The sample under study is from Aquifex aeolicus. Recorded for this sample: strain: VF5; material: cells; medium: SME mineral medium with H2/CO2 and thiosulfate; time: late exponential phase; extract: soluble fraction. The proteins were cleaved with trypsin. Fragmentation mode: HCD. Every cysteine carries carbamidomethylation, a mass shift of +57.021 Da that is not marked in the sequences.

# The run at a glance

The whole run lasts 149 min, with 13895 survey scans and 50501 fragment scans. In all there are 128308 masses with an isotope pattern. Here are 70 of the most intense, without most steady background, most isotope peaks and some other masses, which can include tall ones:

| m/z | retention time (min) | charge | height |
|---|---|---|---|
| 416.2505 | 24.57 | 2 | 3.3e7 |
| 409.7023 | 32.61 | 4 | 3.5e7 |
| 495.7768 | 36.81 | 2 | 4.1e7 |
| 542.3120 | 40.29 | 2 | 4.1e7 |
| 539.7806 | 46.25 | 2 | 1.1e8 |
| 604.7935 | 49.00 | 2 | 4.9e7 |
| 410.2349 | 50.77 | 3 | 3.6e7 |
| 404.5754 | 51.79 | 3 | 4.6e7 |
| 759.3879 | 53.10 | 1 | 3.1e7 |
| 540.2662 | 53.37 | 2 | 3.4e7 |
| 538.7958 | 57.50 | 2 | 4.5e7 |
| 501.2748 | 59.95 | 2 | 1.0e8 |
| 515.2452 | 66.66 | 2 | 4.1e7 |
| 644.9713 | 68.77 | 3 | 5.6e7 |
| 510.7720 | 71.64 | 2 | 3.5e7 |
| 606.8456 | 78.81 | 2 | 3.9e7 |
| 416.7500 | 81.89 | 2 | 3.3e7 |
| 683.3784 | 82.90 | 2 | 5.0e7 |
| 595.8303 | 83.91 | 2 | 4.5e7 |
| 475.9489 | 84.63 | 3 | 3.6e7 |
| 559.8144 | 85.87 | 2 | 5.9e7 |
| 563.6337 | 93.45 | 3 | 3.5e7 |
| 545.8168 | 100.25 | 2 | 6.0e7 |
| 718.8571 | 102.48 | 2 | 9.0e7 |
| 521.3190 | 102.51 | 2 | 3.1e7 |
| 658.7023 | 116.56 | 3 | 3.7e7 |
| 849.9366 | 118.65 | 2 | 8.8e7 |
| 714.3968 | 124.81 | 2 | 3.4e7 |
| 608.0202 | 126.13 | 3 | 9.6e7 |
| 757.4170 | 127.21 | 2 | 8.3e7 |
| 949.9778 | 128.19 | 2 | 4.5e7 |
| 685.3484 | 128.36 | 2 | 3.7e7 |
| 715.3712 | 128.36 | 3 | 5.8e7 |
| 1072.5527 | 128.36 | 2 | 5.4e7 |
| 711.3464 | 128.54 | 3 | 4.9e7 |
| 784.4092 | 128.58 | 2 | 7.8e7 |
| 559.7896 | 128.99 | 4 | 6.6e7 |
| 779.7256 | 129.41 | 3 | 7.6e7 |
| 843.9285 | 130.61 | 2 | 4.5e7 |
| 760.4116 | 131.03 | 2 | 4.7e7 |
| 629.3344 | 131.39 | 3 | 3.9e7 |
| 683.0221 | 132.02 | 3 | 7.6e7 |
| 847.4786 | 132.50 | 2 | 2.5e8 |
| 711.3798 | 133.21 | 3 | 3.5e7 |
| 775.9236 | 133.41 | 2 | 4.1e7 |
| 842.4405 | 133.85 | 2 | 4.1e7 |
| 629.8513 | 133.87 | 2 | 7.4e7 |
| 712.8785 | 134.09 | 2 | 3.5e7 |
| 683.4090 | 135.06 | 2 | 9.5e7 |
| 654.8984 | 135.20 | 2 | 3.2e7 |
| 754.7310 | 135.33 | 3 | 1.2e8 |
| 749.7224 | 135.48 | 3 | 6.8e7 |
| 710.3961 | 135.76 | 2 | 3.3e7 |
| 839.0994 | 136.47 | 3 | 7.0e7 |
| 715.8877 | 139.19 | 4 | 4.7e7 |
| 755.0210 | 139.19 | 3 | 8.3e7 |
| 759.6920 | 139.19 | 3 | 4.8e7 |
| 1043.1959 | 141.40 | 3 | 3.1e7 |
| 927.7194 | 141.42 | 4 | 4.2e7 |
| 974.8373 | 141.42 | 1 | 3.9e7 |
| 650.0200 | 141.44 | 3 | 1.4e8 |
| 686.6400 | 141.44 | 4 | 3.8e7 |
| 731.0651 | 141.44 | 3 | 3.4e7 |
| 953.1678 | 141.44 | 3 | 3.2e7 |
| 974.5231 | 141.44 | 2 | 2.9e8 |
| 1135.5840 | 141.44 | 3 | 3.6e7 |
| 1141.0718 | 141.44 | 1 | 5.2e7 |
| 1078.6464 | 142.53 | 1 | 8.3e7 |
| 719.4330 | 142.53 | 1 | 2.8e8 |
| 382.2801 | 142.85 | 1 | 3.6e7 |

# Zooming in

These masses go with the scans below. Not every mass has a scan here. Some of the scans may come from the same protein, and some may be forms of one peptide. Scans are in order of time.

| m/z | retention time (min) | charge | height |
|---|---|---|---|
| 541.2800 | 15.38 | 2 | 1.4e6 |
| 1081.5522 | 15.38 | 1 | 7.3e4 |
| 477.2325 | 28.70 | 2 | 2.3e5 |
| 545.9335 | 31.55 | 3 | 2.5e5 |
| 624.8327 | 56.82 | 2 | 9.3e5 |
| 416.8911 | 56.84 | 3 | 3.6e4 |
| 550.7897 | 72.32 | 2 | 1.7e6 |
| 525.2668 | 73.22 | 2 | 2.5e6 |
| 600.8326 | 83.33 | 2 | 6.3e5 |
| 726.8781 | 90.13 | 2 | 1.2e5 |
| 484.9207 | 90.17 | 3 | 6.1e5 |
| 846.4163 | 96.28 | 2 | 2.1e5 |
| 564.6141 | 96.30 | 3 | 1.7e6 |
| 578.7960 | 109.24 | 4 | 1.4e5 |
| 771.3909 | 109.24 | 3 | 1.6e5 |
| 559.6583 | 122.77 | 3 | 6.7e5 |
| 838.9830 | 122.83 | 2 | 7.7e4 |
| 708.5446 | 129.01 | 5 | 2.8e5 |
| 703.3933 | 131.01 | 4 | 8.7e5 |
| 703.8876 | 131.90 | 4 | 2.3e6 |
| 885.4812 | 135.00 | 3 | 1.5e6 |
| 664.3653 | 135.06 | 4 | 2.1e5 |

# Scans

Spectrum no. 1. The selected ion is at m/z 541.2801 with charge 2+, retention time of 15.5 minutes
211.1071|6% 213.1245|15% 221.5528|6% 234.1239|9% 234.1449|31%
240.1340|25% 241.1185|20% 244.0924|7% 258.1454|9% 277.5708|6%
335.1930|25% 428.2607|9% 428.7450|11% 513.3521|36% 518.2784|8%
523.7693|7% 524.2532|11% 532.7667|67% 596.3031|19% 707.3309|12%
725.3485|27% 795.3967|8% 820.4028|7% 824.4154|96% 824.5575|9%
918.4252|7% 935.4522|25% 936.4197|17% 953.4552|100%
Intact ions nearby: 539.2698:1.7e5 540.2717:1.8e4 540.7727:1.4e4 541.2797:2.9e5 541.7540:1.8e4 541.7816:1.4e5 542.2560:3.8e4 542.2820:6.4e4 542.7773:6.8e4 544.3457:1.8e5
Peak labels: y2 at 234.1449 | b2-H2O at 240.1340 | b2-NH3 at 241.1185 | int. EN at 244.0924 | b2 at 258.1454 | y3 at 335.1930 | parent-NH3²⁺ at 532.7667 | y5 at 596.3031 | y6-H2O at 707.3309 | y6 at 725.3485 | y7 at 824.4154 | b8-NH3 at 918.4252 | b8 at 935.4522 | y8 at 953.4552
Peptide call: KEVENFTSK
How sure: 99%
From: Bifunctional protein FolD (folD, O67736)

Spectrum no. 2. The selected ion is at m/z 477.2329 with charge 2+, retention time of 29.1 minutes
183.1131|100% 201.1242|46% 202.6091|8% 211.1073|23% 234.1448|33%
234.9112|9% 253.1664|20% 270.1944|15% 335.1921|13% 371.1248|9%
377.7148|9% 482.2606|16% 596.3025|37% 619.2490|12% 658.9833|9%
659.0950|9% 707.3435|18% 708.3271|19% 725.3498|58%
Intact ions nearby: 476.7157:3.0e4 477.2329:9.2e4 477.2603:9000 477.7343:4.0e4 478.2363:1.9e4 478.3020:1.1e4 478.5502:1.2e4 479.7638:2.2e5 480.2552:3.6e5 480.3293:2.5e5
Relative to scan 1, the neutral mass is about 128.09 Da lighter. Recurring here: scan 1's y2, y3, y5 and y6.
Peak labels: a2 at 201.1242 | b2-H2O at 211.1073 | y2 at 234.1448 | y3 at 335.1921 | y4 at 482.2606 | y5 at 596.3025 | y6 at 725.3498
Peptide call: EVENFTSK
How sure: 99%
From: Bifunctional protein FolD (folD, O67736)

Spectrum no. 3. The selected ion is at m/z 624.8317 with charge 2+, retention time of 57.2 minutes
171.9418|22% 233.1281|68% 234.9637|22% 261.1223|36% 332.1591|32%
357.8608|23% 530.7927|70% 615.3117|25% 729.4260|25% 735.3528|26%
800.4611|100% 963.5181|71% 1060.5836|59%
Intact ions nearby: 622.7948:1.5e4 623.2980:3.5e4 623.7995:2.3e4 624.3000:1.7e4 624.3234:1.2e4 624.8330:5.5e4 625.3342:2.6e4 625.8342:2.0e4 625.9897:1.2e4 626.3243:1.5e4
Peak labels: int. PY-CO at 233.1281 | int. PY at 261.1223 | int. PYA at 332.1591 | y10²⁺ at 530.7927 | y7 at 729.4260 | y8 at 800.4611 | y9 at 963.5181 | y10 at 1060.5836
Peptide call: STPYAAQLAAQK
How sure: 90%
From: Small ribosomal subunit protein uS11 (rpsK, O66485)

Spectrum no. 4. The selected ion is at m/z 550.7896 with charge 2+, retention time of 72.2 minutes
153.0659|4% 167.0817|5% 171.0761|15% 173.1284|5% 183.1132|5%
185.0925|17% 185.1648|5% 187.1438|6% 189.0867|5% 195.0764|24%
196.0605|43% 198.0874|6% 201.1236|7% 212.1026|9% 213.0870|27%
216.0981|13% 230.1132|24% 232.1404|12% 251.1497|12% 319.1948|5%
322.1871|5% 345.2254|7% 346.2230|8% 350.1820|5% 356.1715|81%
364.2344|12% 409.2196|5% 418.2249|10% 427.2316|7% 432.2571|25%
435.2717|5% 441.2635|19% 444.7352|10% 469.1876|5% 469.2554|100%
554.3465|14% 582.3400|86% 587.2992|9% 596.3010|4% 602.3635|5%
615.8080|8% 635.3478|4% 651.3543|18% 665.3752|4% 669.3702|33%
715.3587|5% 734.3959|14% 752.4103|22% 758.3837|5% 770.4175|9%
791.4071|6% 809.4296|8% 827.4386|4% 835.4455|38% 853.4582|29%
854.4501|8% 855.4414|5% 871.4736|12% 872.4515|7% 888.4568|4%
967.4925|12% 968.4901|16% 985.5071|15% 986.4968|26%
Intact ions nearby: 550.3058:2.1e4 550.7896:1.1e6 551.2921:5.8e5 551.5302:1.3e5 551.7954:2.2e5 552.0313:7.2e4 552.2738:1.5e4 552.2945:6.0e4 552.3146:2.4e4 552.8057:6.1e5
Peak labels: int. ST-H2O at 171.0761 | int. IS-CO at 173.1284 | int. IS-H2O at 183.1132 | int. ST at 189.0867 | int. TN-H2O at 198.0874 | int. IS at 201.1236 | y2-H2O at 212.1026 | y2-NH3 at 213.0870 | int. TN at 216.0981 | y2 at 230.1132 | int. HL at 251.1497 | int. AHL at 322.1871 | b3 at 356.1715 | int. HLI at 364.2344 | b8-H2O²⁺ at 427.2316 | int. AHLI at 435.2717 | a4 at 441.2635 | b4 at 469.2554 | a5 at 554.3465 | b5 at 582.3400 | b6-H2O at 651.3543 | b6 at 669.3702 | b7-H2O at 752.4103 | b7 at 770.4175 | b8-H2O at 853.4582 | b8 at 871.4736 | b9-H2O at 967.4925 | b9-NH3 at 968.4901 | b9 at 985.5071
Peptide call: FAHLISTTNP
How sure: 99%
From: Bifunctional protein FolD (folD, O67736)

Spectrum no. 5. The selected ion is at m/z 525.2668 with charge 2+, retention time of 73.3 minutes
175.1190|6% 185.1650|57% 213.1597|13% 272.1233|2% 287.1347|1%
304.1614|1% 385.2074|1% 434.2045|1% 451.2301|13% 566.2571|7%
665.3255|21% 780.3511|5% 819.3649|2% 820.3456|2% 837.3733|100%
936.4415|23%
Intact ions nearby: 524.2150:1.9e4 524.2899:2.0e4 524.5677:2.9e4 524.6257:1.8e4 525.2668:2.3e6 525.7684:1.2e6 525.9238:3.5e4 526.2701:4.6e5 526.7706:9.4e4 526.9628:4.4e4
Peak labels: y1 at 175.1190 | a2 at 185.1650 | b2 at 213.1597 | int. VGD at 272.1233 | y2-NH3 at 287.1347 | y2 at 304.1614 | b4 at 385.2074 | y3-NH3 at 434.2045 | y3 at 451.2301 | y4 at 566.2571 | y5 at 665.3255 | y6 at 780.3511 | y7-H2O at 819.3649 | y7-NH3 at 820.3456 | y7 at 837.3733 | y8 at 936.4415
Peptide call: IVGDVDFER
How sure: 99%
From: Bifunctional protein FolD (folD, O67736)

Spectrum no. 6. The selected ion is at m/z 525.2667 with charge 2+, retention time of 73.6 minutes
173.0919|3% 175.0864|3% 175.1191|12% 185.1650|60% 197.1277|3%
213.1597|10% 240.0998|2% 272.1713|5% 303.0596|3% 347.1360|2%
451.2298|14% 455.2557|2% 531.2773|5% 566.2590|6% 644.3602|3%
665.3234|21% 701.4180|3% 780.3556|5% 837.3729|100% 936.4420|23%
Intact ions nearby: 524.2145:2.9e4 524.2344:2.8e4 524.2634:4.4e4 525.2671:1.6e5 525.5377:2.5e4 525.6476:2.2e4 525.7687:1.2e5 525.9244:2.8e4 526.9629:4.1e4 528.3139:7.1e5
The same precursor as scan 5 and at about the same time. Recurring here: that scan's b2, y1, y3, y4, y5, y6, y7 and y8.
Peak labels: y1 at 175.1191 | a2 at 185.1650 | b2 at 213.1597 | y3 at 451.2298 | y4 at 566.2590 | y5 at 665.3234 | y6 at 780.3556 | y7 at 837.3729 | y8 at 936.4420
Peptide call: IVGDVDFER
How sure: 99%
From: Bifunctional protein FolD (folD, O67736)

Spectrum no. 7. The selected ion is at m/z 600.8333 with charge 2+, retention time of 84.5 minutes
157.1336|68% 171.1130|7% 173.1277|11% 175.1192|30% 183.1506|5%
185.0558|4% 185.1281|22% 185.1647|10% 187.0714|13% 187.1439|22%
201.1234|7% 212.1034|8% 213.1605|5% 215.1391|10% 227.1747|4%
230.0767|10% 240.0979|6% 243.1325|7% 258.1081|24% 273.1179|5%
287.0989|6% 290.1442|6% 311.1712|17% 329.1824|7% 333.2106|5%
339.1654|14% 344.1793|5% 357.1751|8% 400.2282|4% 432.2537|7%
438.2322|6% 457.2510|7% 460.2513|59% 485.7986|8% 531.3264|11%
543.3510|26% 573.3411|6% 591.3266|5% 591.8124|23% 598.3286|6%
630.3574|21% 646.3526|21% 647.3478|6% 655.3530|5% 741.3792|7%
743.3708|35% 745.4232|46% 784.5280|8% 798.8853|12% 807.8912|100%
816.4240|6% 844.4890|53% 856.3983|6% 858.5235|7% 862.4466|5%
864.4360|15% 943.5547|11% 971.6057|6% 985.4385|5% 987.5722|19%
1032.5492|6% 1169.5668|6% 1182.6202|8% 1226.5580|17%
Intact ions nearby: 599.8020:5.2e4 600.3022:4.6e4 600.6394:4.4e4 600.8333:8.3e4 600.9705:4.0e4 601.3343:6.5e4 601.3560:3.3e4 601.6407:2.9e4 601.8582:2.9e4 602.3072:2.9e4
Peak labels: y1 at 175.1192 | b2 at 187.0714 | b3-H2O at 240.0979 | b3 at 258.1081 | a4 at 329.1824 | b4-H2O at 339.1654 | b4 at 357.1751 | y4 at 432.2537 | b5-H2O at 438.2322 | y5 at 531.3264 | y6 at 646.3526 | y7 at 745.4232 | y8 at 844.4890 | y9 at 943.5547
Peptide call: EGAVVVDVGISR
How sure: 99%
From: Bifunctional protein FolD (folD, O67736)

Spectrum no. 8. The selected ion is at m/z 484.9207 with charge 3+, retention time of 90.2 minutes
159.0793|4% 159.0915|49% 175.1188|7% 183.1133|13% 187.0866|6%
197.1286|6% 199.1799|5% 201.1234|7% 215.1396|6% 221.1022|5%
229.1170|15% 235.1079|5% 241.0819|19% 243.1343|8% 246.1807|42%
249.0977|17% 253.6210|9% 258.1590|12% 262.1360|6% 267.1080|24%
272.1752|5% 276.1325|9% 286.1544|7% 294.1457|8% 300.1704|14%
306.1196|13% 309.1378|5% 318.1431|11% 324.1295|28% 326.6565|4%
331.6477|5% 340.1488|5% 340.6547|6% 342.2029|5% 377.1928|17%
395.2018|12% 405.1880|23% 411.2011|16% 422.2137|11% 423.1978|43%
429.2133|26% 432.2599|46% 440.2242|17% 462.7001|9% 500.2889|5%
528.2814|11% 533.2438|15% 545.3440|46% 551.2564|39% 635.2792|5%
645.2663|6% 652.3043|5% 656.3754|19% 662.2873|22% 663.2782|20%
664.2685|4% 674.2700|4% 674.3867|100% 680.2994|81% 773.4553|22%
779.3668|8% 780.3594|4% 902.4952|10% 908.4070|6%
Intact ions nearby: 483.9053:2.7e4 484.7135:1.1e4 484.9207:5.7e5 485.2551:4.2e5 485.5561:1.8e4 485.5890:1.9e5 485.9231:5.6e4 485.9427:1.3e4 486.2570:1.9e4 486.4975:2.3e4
Peak labels: imm(W) at 159.0915 | int. EV-CO at 201.1234 | int. EI-CO at 215.1396 | int. EV at 229.1170 | int. EI at 243.1343 | y2 at 246.1807 | b2-H2O at 249.0977 | int. WV-CO at 258.1590 | b2 at 267.1080 | int. IW-CO at 272.1752 | b5²⁺ at 276.1325 | int. WV at 286.1544 | int. IW at 300.1704 | b3-H2O at 306.1196 | b3 at 324.1295 | b6-H2O²⁺ at 331.6477 | b6²⁺ at 340.6547 | int. VEI at 342.2029 | a4 at 395.2018 | b4-H2O at 405.1880 | int. EIW-H2O at 411.2011 | int. HGVQ at 422.2137 | b4 at 423.1978 | int. EIW at 429.2133 | y3 at 432.2599 | int. VEIW at 528.2814 | b5-H2O at 533.2438 | y4 at 545.3440 | b5 at 551.2564 | a6 at 652.3043 | y5-H2O at 656.3754 | b6-H2O at 662.2873 | b6-NH3 at 663.2782 | y5 at 674.3867 | b6 at 680.2994 | y6 at 773.4553 | b7 at 779.3668 | y7 at 902.4952 | b8 at 908.4070
Peptide call: EHGVQEVEIWVK
How sure: 99%
From: Small ribosomal subunit protein uS11 (rpsK, O66485)

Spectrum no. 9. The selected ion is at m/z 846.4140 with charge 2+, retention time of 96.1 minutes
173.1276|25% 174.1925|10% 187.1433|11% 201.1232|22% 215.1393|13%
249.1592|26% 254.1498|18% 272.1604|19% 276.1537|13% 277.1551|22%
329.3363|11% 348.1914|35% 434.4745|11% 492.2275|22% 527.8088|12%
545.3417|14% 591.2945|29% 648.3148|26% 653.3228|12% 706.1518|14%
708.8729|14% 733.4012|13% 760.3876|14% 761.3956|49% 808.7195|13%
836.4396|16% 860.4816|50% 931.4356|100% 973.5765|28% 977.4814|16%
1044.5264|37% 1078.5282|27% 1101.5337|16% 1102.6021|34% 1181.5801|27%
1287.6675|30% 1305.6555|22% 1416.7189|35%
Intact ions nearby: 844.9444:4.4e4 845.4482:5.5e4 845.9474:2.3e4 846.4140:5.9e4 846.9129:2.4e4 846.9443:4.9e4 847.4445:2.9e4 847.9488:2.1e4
Peak labels: a2 at 173.1276 | b2 at 201.1232 | y2 at 276.1537 | b3 at 348.1914 | y4 at 492.2275 | y5 at 591.2945 | b5 at 648.3148 | a6 at 733.4012 | b6 at 761.3956 | y8 at 931.4356 | y9 at 1044.5264 | b9 at 1101.5337 | y10 at 1181.5801
Peptide call: SLFYHLPQDVSEEK
How sure: 99%
From: Bifunctional protein FolD (folD, O67736)

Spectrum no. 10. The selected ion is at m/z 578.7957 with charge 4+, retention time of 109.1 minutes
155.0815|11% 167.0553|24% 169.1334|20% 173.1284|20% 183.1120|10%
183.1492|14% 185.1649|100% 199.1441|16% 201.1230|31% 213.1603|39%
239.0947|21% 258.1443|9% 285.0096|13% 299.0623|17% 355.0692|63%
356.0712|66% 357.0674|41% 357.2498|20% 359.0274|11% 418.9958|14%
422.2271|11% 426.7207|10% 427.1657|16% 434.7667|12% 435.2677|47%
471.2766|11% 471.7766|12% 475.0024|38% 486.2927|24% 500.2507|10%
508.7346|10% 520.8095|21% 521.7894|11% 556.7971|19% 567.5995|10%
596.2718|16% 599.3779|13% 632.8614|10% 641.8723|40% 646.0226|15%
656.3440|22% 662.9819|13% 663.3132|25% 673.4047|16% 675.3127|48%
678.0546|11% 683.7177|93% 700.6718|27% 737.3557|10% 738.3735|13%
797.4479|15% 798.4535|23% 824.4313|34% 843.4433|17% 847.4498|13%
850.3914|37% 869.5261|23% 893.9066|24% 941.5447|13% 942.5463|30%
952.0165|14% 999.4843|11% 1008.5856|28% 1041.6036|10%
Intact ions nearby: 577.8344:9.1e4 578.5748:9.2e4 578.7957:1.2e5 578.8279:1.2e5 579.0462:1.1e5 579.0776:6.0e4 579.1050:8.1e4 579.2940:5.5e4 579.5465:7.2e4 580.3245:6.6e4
Peak labels: a2 at 185.1649 | b2 at 213.1603 | y9²⁺ at 508.7346 | y16³⁺ at 596.2718 | y18³⁺ at 662.9819 | y18³⁺ isotope at 663.3132 | y6 at 675.3127 | y19³⁺ at 700.6718 | y13²⁺ at 737.3557 | y20³⁺ at 738.3735 | y15²⁺ at 850.3914 | y16²⁺ at 893.9066
Peptide call: VILSISPEKDVDGFHPENMGK
How sure: 90%
From: Bifunctional protein FolD (folD, O67736)

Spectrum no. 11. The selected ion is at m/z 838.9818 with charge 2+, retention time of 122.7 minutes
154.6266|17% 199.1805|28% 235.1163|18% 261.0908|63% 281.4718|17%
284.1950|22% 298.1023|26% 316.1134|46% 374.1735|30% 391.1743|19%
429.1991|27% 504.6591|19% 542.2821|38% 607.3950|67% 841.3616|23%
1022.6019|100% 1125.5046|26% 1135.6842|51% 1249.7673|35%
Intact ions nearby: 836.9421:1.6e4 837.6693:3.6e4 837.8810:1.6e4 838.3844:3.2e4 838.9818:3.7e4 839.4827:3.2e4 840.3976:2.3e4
Peak labels: b3-H2O at 298.1023 | b3 at 316.1134 | b4 at 429.1991 | b5 at 542.2821 | y5 at 607.3950 | y10 at 1022.6019 | y11 at 1135.6842
Peptide call: EADILISATGVPHLIK
How sure: 90%
From: Bifunctional protein FolD (folD, O67736)

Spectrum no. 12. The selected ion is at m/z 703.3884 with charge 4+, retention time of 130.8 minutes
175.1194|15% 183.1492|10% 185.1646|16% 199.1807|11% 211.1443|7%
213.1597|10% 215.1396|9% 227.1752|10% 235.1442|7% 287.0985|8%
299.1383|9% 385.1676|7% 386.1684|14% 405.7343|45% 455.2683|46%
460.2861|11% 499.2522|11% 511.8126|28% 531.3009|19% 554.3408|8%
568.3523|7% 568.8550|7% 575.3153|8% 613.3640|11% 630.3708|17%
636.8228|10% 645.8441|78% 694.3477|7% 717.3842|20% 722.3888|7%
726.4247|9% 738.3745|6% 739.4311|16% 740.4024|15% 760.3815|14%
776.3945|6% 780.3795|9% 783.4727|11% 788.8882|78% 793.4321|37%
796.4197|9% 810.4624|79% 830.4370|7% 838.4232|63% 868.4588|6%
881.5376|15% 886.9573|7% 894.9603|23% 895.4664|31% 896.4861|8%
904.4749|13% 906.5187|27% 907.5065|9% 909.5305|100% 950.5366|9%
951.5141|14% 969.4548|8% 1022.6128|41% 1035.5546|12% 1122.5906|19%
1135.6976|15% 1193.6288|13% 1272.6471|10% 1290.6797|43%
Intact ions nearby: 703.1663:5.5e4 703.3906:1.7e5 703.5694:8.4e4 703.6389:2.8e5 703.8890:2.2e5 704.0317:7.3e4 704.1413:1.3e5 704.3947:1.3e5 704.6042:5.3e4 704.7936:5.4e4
Peak labels: y1 at 175.1194 | int. VI-CO at 185.1646 | int. IL-CO at 199.1807 | int. VI at 213.1597 | int. IL at 227.1752 | int. GND at 287.0985 | int. VGND at 386.1684 | b8²⁺ at 405.7343 | b9²⁺ at 455.2683 | b10²⁺ at 511.8126 | y4 at 531.3009 | b11²⁺ at 568.3523 | b11²⁺ isotope at 568.8550 | y5 at 630.3708 | y11²⁺ at 645.8441 | y12-H2O²⁺ at 694.3477 | b7 at 739.4311 | y13²⁺ at 760.3815 | y14-NH3²⁺ at 780.3795 | y14²⁺ at 788.8882 | y6 at 793.4321 | b8 at 810.4624 | y15²⁺ at 838.4232 | a9 at 881.5376 | y16²⁺ at 894.9603 | y16²⁺ isotope at 895.4664 | y7 at 906.5187 | b9 at 909.5305 | y17²⁺ at 951.5141 | b10 at 1022.6128 | y8 at 1035.5546 | y9 at 1122.5906 | b11 at 1135.6976 | y10 at 1193.6288 | y11 at 1290.6797
Peptide call: GFRPPALAVILVGNDPASEIYVNNKR
How sure: 99%
From: Bifunctional protein FolD (folD, O67736)

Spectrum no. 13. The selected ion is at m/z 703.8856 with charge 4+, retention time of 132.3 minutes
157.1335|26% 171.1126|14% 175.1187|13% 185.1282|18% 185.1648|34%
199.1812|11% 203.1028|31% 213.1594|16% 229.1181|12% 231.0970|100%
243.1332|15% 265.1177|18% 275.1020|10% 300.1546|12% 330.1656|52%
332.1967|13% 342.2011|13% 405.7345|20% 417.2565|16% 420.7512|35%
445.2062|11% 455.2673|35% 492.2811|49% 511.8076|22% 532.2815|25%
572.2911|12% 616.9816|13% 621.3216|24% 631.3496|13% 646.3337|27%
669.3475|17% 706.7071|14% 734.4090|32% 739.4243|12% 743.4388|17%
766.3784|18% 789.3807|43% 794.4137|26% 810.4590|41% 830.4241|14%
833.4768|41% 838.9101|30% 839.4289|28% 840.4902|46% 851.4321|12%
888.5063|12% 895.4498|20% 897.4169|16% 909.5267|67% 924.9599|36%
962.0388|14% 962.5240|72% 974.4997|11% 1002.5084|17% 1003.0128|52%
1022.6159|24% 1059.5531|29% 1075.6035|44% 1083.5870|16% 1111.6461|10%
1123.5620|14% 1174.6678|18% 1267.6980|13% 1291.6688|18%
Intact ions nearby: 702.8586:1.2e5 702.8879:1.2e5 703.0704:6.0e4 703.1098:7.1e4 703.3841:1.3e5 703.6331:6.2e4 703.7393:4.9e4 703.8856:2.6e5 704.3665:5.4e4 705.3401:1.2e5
Peak labels: y1 at 175.1187 | int. SEI at 330.1656 | b8²⁺ at 405.7345 | y3 at 417.2565 | b9²⁺ at 455.2673 | b10²⁺ at 511.8076 | y4 at 532.2815 | y5 at 631.3496 | y11²⁺ at 646.3337 | b7 at 739.4243 | y14²⁺ at 789.3807 | y6 at 794.4137 | b8 at 810.4590 | y15²⁺ at 838.9101 | y16²⁺ at 895.4498 | b9 at 909.5267 | b10 at 1022.6159 | y9 at 1123.5620 | y11 at 1291.6688
Peptide call: GFRPPALAVILVGNDPASEIYVN[Deamidated]NKR picked at isotope +1
How sure: 75%
From: Bifunctional protein FolD (folD, O67736), if the peptide is right

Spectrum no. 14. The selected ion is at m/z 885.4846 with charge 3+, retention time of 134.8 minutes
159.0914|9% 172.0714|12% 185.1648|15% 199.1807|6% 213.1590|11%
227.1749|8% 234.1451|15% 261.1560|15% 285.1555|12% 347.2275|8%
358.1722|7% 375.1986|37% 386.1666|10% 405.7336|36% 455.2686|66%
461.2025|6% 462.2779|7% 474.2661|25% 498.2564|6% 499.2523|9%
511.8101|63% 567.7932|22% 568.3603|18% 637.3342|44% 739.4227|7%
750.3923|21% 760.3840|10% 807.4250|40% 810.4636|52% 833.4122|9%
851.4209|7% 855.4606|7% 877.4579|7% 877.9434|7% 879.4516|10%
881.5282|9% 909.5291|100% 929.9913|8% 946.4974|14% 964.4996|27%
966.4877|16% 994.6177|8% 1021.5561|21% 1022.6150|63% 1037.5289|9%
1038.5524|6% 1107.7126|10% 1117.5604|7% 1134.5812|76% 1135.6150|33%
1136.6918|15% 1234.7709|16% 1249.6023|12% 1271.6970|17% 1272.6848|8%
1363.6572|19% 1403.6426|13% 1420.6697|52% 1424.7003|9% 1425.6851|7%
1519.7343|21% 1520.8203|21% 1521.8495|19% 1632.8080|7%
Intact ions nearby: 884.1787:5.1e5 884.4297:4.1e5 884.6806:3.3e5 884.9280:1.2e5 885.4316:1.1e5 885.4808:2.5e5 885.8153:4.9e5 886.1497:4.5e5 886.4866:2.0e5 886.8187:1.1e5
Compared with scan 12, the neutral mass is about 156.09 Da lighter. Recurring here: that scan's b7, b8, b8²⁺, b9, b9²⁺, b10, b10²⁺ and b11²⁺. Shifted by that mass: scan 12's y4 to 375.1986 (y3 here), y5 to 474.2661 (y4 here), y6 to 637.3342 (y5 here), y8 to 879.4516 (y7 here), y9 to 966.4877 (y8 here).
Peak labels: int. GN at 172.0714 | int. VI-CO at 185.1648 | int. IL-CO at 199.1807 | int. VI at 213.1590 | int. IL at 227.1749 | y2 at 261.1560 | y3-NH3 at 358.1722 | y3 at 375.1986 | int. VGND at 386.1666 | b8²⁺ at 405.7336 | b9²⁺ at 455.2686 | y4 at 474.2661 | int. PASEI at 498.2564 | b10²⁺ at 511.8101 | y10²⁺ at 567.7932 | b11²⁺ at 568.3603 | y5 at 637.3342 | b7 at 739.4227 | y14²⁺ at 760.3840 | b8 at 810.4636 | y7 at 879.4516 | b9 at 909.5291 | y8 at 966.4877 | a10 at 994.6177 | b10 at 1022.6150 | y9 at 1037.5289 | y10-NH3 at 1117.5604 | y10 at 1134.5812 | b12 at 1234.7709 | y11 at 1249.6023 | y12 at 1363.6572 | y13-NH3 at 1403.6426 | y13 at 1420.6697 | y14 at 1519.7343 | y15 at 1632.8080
Peptide call: GFRPPALAVILVGNDPASEIYVNNK
How sure: 99%
From: Bifunctional protein FolD (folD, O67736)

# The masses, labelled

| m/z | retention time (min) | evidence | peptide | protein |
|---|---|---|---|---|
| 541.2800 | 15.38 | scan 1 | KEVENFTSK | folD |
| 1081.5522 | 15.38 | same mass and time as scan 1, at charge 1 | KEVENFTSK | folD |
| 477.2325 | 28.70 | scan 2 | EVENFTSK | folD |
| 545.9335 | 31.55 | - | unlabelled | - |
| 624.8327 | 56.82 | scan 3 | STPYAAQLAAQK | rpsK |
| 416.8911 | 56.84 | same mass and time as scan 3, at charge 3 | STPYAAQLAAQK | rpsK |
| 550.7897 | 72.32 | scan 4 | FAHLISTTNP | folD |
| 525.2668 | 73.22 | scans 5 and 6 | IVGDVDFER | folD |
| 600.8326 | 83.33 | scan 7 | EGAVVVDVGISR | folD |
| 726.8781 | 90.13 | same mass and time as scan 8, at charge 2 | EHGVQEVEIWVK | rpsK |
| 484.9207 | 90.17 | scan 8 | EHGVQEVEIWVK | rpsK |
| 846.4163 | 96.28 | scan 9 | SLFYHLPQDVSEEK | folD |
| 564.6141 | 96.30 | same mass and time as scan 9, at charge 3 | SLFYHLPQDVSEEK | folD |
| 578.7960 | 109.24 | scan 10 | VILSISPEKDVDGFHPENMGK | folD |
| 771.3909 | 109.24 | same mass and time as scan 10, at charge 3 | VILSISPEKDVDGFHPENMGK | folD |
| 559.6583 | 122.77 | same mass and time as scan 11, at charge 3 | EADILISATGVPHLIK | folD |
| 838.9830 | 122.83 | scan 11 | EADILISATGVPHLIK | folD |
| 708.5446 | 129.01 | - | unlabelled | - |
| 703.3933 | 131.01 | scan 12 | GFRPPALAVILVGNDPASEIYVNNKR | folD |
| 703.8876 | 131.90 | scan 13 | GFRPPALAVILVGNDPASEIYVN[Deamidated]NKR picked at isotope +1 (uncertain) | folD, if the peptide is right |
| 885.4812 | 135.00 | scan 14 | GFRPPALAVILVGNDPASEIYVNNK | folD |
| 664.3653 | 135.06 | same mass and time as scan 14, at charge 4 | GFRPPALAVILVGNDPASEIYVNNK | folD |

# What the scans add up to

- Scans 1, 2, 4, 5, 6, 7, 9, 10, 11, 12 and 14: 10 peptides of Bifunctional protein FolD (folD, O67736). These scans cover residues 20-54, 64-77, 109-129, 202-217, 223-234, 239-247 and 282-291 of its 291 residues. Scan 13 may belong here too.
- Scans 3 and 8: 2 peptides of Small ribosomal subunit protein uS11 (rpsK, O66485). These scans cover residues 54-65 and 72-83 of its 125 residues.